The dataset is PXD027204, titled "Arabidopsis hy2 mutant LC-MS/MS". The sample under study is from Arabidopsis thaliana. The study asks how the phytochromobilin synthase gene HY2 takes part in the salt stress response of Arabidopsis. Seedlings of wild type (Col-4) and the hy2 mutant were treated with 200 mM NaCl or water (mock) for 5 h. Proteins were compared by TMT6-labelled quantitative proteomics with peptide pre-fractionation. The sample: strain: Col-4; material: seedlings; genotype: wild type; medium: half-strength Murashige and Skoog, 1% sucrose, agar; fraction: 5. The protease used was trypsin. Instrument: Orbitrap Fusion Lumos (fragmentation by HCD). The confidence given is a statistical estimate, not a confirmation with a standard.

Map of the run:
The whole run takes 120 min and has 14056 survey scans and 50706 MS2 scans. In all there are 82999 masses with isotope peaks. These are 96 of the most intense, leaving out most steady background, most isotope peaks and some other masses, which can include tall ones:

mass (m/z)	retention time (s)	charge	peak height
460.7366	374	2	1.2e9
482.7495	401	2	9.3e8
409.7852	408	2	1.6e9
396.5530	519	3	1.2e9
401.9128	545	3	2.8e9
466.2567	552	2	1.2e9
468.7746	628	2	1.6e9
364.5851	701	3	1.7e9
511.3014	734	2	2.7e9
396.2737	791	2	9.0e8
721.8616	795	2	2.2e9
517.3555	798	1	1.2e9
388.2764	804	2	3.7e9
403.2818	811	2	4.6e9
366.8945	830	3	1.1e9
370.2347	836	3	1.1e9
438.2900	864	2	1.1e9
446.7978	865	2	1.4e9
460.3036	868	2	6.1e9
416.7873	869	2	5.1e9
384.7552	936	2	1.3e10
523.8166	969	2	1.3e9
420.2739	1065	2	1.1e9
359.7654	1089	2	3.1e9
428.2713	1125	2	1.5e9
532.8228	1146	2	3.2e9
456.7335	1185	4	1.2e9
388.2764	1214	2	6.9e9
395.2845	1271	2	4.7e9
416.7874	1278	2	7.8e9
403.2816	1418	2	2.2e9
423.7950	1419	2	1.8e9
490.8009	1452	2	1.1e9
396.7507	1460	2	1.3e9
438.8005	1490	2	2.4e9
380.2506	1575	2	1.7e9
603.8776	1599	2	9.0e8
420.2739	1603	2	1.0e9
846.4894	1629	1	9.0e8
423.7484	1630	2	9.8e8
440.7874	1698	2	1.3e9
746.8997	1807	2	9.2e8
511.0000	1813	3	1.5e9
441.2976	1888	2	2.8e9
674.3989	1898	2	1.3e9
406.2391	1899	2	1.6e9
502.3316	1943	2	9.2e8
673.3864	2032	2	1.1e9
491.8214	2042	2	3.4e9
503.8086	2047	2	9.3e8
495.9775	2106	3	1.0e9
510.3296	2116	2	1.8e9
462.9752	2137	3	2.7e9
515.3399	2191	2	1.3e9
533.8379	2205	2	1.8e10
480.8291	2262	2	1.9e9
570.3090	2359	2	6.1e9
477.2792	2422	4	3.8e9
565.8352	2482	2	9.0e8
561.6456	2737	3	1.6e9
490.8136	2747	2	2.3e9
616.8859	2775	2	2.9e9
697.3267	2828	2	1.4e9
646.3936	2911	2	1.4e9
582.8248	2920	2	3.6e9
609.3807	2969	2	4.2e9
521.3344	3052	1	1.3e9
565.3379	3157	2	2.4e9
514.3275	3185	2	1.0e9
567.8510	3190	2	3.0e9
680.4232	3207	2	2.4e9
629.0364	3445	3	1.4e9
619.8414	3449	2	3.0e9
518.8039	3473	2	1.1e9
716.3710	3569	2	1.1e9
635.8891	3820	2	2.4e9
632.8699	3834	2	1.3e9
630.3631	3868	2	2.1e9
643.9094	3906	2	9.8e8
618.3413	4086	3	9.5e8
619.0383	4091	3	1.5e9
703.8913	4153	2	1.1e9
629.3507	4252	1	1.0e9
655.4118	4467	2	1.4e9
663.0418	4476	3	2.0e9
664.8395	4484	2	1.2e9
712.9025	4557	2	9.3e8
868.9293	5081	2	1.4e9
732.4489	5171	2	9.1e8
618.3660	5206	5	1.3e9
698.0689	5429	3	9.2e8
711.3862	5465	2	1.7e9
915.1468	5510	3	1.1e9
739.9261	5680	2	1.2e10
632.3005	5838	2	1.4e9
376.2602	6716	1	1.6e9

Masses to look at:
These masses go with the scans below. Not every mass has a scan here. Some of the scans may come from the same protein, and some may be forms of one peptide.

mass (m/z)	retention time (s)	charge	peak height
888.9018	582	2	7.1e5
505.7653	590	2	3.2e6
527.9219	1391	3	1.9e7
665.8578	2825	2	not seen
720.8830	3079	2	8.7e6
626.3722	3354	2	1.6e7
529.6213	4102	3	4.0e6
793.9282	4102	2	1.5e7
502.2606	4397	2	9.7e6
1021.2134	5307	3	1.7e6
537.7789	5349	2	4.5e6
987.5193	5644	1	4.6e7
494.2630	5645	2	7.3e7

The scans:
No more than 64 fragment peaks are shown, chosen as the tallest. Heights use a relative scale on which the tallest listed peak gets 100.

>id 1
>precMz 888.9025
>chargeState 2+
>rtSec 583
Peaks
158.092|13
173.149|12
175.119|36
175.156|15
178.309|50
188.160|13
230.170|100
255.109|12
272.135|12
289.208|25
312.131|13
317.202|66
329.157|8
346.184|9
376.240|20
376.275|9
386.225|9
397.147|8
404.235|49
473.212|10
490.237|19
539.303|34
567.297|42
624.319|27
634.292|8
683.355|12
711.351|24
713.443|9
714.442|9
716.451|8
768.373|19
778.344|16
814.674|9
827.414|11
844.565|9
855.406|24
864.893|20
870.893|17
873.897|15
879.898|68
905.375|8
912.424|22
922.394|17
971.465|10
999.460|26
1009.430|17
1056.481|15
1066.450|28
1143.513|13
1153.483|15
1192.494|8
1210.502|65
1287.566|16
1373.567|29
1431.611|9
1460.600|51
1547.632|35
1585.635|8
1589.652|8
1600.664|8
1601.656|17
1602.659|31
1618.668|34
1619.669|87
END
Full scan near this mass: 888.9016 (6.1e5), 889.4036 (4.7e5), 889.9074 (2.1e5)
Proposed sequence: [TMT6plex]-SSYGSGSGSGSGSGSGNR, probability 99%
Source protein: 29 kDa ribonucleoprotein, chloroplastic (CP29A, Q43349)
Annotated peaks: [(158.092, "y1-NH3"), (175.119, "y1"), (230.170, "tag ion"), (272.135, "y2-NH3"), (289.208, "a1"), (317.202, "b1"), (329.157, "y3-NH3"), (346.184, "y3"), (376.240, "a2"), (386.225, "b2-H2O"), (404.235, "b2"), (473.212, "y5-NH3"), (490.237, "y5"), (539.303, "a3"), (567.297, "b3"), (624.319, "b4"), (634.292, "y7"), (683.355, "a5"), (711.351, "b5"), (768.373, "b6"), (778.344, "y9"), (827.414, "a7"), (855.406, "b7"), (879.898, "prec-H2O^2"), (905.375, "y11-NH3"), (912.424, "b8"), (922.394, "y11"), (971.465, "a9"), (999.460, "b9"), (1009.430, "y12"), (1056.481, "b10"), (1066.450, "y13"), (1143.513, "b11"), (1153.483, "y14"), (1192.494, "y15-H2O"), (1210.502, "y15"), (1287.566, "b13"), (1373.567, "y16"), (1431.611, "b15"), (1460.600, "y17")]

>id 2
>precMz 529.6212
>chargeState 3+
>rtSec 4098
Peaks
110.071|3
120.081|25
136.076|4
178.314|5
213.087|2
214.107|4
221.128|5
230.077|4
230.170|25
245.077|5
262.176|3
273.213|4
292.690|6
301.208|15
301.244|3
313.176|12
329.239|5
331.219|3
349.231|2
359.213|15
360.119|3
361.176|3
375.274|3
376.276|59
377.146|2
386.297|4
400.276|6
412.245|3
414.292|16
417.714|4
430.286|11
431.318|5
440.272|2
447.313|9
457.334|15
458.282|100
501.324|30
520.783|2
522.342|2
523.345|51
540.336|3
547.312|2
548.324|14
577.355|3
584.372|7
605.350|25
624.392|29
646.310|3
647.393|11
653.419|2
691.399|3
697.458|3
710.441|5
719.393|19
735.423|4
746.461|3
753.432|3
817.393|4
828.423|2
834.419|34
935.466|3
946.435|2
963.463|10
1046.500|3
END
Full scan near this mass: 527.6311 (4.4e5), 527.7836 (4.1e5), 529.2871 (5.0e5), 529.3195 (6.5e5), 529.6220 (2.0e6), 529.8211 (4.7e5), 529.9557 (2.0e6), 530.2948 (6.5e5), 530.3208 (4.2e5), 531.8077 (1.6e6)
Proposed sequence: [TMT6plex]-EVFNDETFK[TMT6plex], probability 99%
Source protein: hypothetical protein (At3g07670, A0A384KCR9)
Annotated peaks: [(120.081, "immonium F"), (230.077, "int(ND)"), (230.170, "tag ion"), (245.077, "int(DE)"), (262.176, "y2^2"), (331.219, "a1"), (359.213, "b1"), (376.276, "y1"), (377.146, "int(FND)"), (430.286, "a2"), (440.272, "b2-H2O"), (458.282, "b2"), (523.345, "y2"), (577.355, "a3"), (605.350, "b3"), (624.392, "y3"), (691.399, "a4"), (719.393, "b4"), (735.423, "y4-H2O"), (753.432, "y4"), (817.393, "b5-NH3"), (834.419, "b5"), (935.466, "a6"), (946.435, "b6-NH3"), (963.463, "b6"), (1046.500, "b7-H2O")]

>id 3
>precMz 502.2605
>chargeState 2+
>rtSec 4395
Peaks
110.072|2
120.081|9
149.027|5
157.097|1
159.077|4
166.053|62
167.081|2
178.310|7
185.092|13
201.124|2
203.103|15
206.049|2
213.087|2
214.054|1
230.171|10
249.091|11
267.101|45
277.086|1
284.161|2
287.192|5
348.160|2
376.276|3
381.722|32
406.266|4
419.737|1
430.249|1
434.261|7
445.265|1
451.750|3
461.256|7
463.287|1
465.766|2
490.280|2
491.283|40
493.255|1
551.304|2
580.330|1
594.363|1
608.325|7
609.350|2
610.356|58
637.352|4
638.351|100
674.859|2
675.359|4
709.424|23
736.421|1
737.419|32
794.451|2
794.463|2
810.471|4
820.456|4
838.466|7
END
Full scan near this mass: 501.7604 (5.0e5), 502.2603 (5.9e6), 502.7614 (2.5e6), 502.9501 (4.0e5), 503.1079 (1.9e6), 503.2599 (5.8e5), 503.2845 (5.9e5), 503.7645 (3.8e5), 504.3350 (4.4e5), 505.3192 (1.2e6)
Proposed sequence: [TMT6plex]-GFGFVTM[Oxidation], probability 99%
Source protein: 29 kDa ribonucleoprotein, chloroplastic (CP29A, Q43349) (or a close relative)
Annotated peaks: [(120.081, "immonium F"), (166.053, "y1"), (201.124, "int(VT)"), (203.103, "y2-CH4SO"), (230.171, "tag ion"), (249.091, "y2-H2O"), (267.101, "y2"), (287.192, "b1"), (348.160, "y3-H2O"), (406.266, "a2"), (434.261, "b2"), (463.287, "a3"), (491.283, "b3"), (493.255, "prec-H2O^2"), (610.356, "a4"), (638.351, "b4"), (709.424, "a5"), (737.419, "b5"), (810.471, "a6"), (820.456, "b6-H2O"), (838.466, "b6")]

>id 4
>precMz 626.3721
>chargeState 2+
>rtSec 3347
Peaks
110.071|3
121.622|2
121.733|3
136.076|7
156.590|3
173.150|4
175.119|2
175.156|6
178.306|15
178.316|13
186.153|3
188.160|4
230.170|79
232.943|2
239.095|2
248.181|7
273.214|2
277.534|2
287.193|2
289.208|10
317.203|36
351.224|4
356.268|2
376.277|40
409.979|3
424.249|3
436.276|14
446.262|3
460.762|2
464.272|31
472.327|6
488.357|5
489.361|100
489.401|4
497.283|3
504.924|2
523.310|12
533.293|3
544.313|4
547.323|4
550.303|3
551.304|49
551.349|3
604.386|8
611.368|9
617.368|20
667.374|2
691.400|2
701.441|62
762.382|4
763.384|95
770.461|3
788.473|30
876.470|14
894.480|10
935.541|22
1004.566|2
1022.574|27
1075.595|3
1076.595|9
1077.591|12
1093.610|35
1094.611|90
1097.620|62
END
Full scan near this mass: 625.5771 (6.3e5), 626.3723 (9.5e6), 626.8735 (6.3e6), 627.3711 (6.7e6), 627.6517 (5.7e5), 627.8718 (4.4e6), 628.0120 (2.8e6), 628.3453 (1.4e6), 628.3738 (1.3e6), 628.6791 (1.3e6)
Proposed sequence: [TMT6plex]-SFSPDLK[TMT6plex], probability 99%
Source protein: 29 kDa ribonucleoprotein, chloroplastic (CP29A, Q43349)
Annotated peaks: [(230.170, "tag ion"), (289.208, "a1"), (317.203, "b1"), (351.224, "y4^2"), (376.277, "y1"), (436.276, "a2"), (446.262, "b2-H2O"), (464.272, "b2"), (489.361, "y2"), (523.310, "a3"), (533.293, "b3-H2O"), (551.304, "b3"), (604.386, "y3"), (617.368, "prec-H2O^2"), (701.441, "y4"), (763.384, "b5"), (770.461, "y5-H2O"), (788.473, "y5"), (876.470, "b6"), (935.541, "y6")]

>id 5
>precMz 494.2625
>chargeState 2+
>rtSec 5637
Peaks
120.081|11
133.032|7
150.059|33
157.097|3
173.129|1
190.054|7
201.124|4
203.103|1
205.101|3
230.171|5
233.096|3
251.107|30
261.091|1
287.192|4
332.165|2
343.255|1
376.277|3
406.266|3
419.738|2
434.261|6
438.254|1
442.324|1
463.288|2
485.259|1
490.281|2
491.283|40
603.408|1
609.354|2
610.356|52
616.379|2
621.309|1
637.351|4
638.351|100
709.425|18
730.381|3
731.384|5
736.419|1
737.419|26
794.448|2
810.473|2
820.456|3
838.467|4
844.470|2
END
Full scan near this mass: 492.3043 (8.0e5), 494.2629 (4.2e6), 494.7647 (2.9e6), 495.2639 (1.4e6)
Relative to scan 3, the neutral mass is about 16.00 Da lighter. Shared peaks include scan 3's b1, b2, b3, b4, b5 and b6. Moved by the same mass: that scan's y1 to 150.059, y2 to 251.107.
Proposed sequence: [TMT6plex]-GFGFVTM, probability 99%
Source protein: 29 kDa ribonucleoprotein, chloroplastic (CP29A, Q43349) (or a close relative)
Annotated peaks: [(120.081, "immonium F"), (150.059, "y1"), (173.129, "int(VT-CO)"), (201.124, "int(VT)"), (230.171, "tag ion"), (233.096, "y2-H2O"), (251.107, "y2"), (287.192, "b1"), (332.165, "y3-H2O"), (406.266, "a2"), (434.261, "b2"), (463.288, "a3"), (485.259, "prec-H2O^2"), (491.283, "b3"), (610.356, "a4"), (638.351, "b4"), (709.425, "a5"), (737.419, "b5"), (810.473, "a6"), (820.456, "b6-H2O"), (838.467, "b6")]

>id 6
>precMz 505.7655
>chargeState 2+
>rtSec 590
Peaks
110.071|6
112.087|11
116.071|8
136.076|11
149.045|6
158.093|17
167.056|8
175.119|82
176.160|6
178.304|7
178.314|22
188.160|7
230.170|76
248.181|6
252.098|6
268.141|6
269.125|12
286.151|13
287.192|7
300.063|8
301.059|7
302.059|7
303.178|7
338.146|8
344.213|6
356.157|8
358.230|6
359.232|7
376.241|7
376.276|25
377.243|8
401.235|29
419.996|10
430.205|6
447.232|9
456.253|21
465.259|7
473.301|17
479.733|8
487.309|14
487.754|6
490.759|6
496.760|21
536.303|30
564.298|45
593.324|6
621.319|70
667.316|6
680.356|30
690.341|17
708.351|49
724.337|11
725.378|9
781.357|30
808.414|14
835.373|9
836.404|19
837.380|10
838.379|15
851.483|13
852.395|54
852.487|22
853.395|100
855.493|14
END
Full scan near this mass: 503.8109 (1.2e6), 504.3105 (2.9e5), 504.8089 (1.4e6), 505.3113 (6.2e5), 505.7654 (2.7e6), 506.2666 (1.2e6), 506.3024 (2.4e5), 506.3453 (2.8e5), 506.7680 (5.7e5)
Proposed sequence: [TMT6plex]-GGGYGSQR, probability 99%
Source protein: 29 kDa ribonucleoprotein, chloroplastic (CP29A, Q43349)
Annotated peaks: [(112.087, "immonium R-NH3"), (136.076, "immonium Y"), (158.093, "y1-NH3"), (175.119, "y1"), (230.170, "tag ion"), (286.151, "y2-NH3"), (287.192, "b1"), (303.178, "y2"), (344.213, "b2"), (401.235, "b3"), (430.205, "y4-NH3"), (447.232, "y4"), (496.760, "prec-H2O^2"), (536.303, "a4"), (564.298, "b4"), (593.324, "a5"), (621.319, "b5"), (667.316, "y6"), (680.356, "a6"), (690.341, "b6-H2O"), (708.351, "b6"), (724.337, "y7"), (808.414, "a7"), (836.404, "b7")]

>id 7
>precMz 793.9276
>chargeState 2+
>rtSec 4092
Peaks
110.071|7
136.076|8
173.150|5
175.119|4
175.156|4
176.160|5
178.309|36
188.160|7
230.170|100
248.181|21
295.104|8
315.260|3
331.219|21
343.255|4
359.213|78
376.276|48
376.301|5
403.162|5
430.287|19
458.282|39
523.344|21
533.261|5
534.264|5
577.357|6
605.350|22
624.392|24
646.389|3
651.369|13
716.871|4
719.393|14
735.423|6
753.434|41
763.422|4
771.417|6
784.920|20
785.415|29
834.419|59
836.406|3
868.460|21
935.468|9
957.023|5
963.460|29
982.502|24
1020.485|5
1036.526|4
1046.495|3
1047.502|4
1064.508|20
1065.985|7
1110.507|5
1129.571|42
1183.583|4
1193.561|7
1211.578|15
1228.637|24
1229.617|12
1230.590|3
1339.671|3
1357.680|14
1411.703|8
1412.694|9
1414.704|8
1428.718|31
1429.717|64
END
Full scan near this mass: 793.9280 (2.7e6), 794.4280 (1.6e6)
Same neutral mass as scan 2, in a different charge state and at about the same time. Recurring here: scan 2's b3, b4, b5, b6, y1, y2, y3 and y4.
Proposed sequence: [TMT6plex]-EVFNDETFK[TMT6plex], probability 99%
Source protein: hypothetical protein (At3g07670, A0A384KCR9)
Annotated peaks: [(230.170, "tag ion"), (331.219, "a1"), (359.213, "b1"), (376.276, "y1"), (430.287, "a2"), (458.282, "b2"), (523.344, "y2"), (577.357, "a3"), (605.350, "b3"), (624.392, "y3"), (719.393, "b4"), (735.423, "y4-H2O"), (753.434, "y4"), (784.920, "prec-H2O^2"), (785.415, "prec-NH3^2"), (834.419, "b5"), (868.460, "y5"), (935.468, "a6"), (963.460, "b6"), (982.502, "y6"), (1046.495, "b7-H2O"), (1064.508, "b7"), (1129.571, "y7"), (1183.583, "a8"), (1193.561, "b8-H2O"), (1211.578, "b8"), (1228.637, "y8")]

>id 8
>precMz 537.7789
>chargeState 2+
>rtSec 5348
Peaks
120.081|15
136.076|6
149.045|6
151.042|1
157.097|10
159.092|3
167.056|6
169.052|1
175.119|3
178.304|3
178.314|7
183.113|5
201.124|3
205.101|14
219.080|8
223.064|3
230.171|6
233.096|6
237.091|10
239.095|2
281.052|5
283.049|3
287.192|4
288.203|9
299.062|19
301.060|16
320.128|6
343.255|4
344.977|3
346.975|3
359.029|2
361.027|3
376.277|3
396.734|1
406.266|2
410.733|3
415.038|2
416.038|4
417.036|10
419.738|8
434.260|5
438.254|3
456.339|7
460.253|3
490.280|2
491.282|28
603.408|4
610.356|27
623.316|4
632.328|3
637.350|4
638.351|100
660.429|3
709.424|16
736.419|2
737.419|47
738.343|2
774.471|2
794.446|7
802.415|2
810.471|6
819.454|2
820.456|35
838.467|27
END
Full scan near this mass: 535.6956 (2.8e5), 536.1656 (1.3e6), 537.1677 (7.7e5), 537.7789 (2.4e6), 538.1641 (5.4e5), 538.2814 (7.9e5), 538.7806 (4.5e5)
Against scan 5, the neutral mass is about 87.03 Da heavier. Shared peaks include that scan's b1, b2, b3, b4, b5 and b6. Shifted by that mass: scan 5's y1 to 237.091 (y2 here).
Proposed sequence: [TMT6plex]-GFGFVTMS, probability 99%
Source protein: 29 kDa ribonucleoprotein, chloroplastic (CP29A, Q43349) (or a close relative)
Annotated peaks: [(120.081, "immonium F"), (183.113, "int(VT-H2O)"), (201.124, "int(VT)"), (205.101, "int(TM-CO)"), (219.080, "y2-H2O"), (230.171, "tag ion"), (233.096, "int(TM)"), (237.091, "y2"), (287.192, "b1"), (320.128, "y3-H2O"), (406.266, "a2"), (434.260, "b2"), (491.282, "b3"), (610.356, "a4"), (638.351, "b4"), (709.424, "a5"), (737.419, "b5"), (810.471, "a6"), (820.456, "b6-H2O"), (838.467, "b6")]

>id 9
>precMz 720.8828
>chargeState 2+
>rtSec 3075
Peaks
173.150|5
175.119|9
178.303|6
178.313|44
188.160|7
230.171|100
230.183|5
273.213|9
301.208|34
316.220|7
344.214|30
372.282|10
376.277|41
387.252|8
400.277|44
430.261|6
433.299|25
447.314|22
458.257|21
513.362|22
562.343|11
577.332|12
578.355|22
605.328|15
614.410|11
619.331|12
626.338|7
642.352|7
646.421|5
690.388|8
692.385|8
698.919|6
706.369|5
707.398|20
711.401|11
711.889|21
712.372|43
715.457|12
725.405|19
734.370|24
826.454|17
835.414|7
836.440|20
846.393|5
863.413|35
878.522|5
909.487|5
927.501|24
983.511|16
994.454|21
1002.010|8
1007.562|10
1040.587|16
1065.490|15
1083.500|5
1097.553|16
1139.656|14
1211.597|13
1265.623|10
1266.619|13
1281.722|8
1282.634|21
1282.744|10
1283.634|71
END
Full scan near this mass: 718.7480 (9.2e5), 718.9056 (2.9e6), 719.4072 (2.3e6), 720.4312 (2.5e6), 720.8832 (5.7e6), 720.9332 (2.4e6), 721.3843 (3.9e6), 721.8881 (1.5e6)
Proposed sequence: [TMT6plex]-NNFEEMAK[TMT6plex], probability 99%
Source protein: hypothetical protein (At3g07670, A0A384KCR9)
Annotated peaks: [(230.171, "tag ion"), (316.220, "a1"), (344.214, "b1"), (376.277, "y1"), (430.261, "a2"), (447.314, "y2"), (458.257, "b2"), (577.332, "a3"), (578.355, "y3"), (605.328, "b3"), (707.398, "y4"), (712.372, "prec-NH3^2"), (734.370, "b4"), (835.414, "a5"), (836.440, "y5"), (846.393, "b5-NH3"), (863.413, "b5"), (983.511, "y6"), (994.454, "b6"), (1065.490, "b7"), (1097.553, "y7")]
Another precursor seems to contribute: [TMT6plex]-AVITTYEGK[TMT6plex] (2+), giving b2 400.277, y2 433.299, b3 513.362, y3 562.343, b4 614.410, b5 715.457, y4 725.405, y5 826.454, b6 878.522, y6 927.501, b7 1007.562, y7 1040.587, y8 1139.656

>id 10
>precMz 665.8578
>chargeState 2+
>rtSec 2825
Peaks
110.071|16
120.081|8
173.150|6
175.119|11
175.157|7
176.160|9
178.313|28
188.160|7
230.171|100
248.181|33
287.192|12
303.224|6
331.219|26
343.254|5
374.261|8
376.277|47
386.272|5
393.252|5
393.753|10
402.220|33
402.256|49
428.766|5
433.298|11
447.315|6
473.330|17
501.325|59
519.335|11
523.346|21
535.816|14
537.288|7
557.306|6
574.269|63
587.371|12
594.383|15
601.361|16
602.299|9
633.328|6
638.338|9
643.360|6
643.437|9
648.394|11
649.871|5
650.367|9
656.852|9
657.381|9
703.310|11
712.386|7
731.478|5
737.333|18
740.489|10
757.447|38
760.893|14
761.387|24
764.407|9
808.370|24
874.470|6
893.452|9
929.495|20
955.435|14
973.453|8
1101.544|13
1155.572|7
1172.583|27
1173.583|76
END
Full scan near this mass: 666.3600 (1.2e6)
Proposed sequence: [TMT6plex]-GDGDYAFK[TMT6plex], probability 99%
Source protein: Proteinaceous RNase P 3 (PRORP3, F4JKB6)
Annotated peaks: [(120.081, "immonium F"), (230.171, "tag ion"), (287.192, "b1"), (376.277, "y1"), (402.220, "b2"), (523.346, "y2"), (574.269, "b4"), (594.383, "y3"), (656.852, "prec-H2O^2"), (737.333, "b5"), (757.447, "y4"), (808.370, "b6"), (929.495, "y6"), (955.435, "b7")]

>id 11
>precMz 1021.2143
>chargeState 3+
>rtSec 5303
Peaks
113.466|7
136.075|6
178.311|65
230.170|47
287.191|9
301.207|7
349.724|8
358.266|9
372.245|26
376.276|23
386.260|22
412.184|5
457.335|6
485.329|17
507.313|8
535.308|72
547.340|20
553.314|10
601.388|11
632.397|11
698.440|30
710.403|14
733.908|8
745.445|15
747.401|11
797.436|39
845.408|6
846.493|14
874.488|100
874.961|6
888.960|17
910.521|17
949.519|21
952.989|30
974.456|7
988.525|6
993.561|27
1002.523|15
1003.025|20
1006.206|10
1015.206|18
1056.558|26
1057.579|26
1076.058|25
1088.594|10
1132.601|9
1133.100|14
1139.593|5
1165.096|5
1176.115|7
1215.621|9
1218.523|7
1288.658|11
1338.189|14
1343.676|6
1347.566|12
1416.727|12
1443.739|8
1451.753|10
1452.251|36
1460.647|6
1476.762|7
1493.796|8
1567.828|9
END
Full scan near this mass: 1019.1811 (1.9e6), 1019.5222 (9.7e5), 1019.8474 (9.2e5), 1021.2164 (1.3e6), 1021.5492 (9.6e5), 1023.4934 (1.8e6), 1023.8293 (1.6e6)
Proposed sequence: [TMT6plex]-GVVFTTDRPYQPGEQVFISYGNK[TMT6plex] isolated at M+1, probability 99%
Source protein: hypothetical protein (At3g07670, A0A384KCR9)
Annotated peaks: [(136.075, "immonium Y"), (230.170, "tag ion"), (287.191, "b1"), (358.266, "a2"), (376.276, "y1"), (386.260, "b2"), (412.184, "int(QPGE)"), (457.335, "a3"), (485.329, "b3"), (547.340, "y3"), (553.314, "b8^2"), (632.397, "b4"), (710.403, "y4"), (747.401, "b11^2"), (797.436, "y5"), (888.960, "b14^2"), (910.521, "y6"), (949.519, "b7"), (952.989, "b15^2"), (1002.523, "b16^2"), (1003.025, "b16^2+i"), (1015.206, "prec-NH3^3"), (1056.558, "y16^2"), (1057.579, "y7"), (1076.058, "b17^2"), (1088.594, "b8-NH3"), (1132.601, "b18^2"), (1133.100, "b18^2+i"), (1176.115, "b19^2"), (1288.658, "y20^2"), (1338.189, "y21^2"), (1476.762, "b11-NH3"), (1493.796, "b11"), (1567.828, "y12")]

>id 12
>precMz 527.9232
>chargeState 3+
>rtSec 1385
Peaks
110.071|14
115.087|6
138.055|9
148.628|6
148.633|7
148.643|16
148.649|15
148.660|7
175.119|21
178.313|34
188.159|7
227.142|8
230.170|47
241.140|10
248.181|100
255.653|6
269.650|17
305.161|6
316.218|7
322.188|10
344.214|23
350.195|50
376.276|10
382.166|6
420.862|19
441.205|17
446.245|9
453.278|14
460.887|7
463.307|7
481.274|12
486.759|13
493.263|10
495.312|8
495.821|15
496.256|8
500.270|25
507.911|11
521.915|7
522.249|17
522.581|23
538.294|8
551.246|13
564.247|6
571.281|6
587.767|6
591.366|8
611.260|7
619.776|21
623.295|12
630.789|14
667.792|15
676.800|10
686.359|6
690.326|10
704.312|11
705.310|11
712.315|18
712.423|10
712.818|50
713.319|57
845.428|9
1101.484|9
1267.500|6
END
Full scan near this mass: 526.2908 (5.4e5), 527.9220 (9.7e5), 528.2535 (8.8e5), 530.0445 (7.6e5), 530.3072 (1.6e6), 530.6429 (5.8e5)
Proposed sequence: no confident match

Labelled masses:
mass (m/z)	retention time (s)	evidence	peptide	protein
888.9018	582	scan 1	[TMT6plex]-SSYGSGSGSGSGSGSGNR	CP29A
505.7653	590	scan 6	[TMT6plex]-GGGYGSQR	CP29A
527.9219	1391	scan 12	no label	-
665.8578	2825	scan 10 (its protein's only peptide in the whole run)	[TMT6plex]-GDGDYAFK[TMT6plex]	PRORP3 (rests on one peptide)
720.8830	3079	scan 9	[TMT6plex]-NNFEEMAK[TMT6plex]	hypothetical protein (A0A384KCR9)
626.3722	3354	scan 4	[TMT6plex]-SFSPDLK[TMT6plex]	CP29A
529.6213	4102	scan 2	[TMT6plex]-EVFNDETFK[TMT6plex]	hypothetical protein (A0A384KCR9)
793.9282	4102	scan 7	[TMT6plex]-EVFNDETFK[TMT6plex]	hypothetical protein (A0A384KCR9)
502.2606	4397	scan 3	[TMT6plex]-GFGFVTM[Oxidation]	CP29A (or a close relative)
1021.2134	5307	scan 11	[TMT6plex]-GVVFTTDRPYQPGEQVFISYGNK[TMT6plex] isolated at M+1	hypothetical protein (A0A384KCR9)
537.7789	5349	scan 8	[TMT6plex]-GFGFVTMS	CP29A (or a close relative)
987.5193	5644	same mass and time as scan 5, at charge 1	[TMT6plex]-GFGFVTM	CP29A (or a close relative)
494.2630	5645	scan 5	[TMT6plex]-GFGFVTM	CP29A (or a close relative)

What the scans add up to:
- Scans 1, 3, 4, 5, 6 and 8: 5 peptides of 29 kDa ribonucleoprotein, chloroplastic (CP29A, Q43349). These scans cover residues 94-100, 141-148, 223-230 and 241-258 of its 342 residues. 2 of the peptides could also come from a close relative.
- Scans 2, 7, 9 and 11: 3 peptides of hypothetical protein (At3g07670, A0A384KCR9). These scans cover residues 230-238, 285-307 and 387-394 of its 504 residues.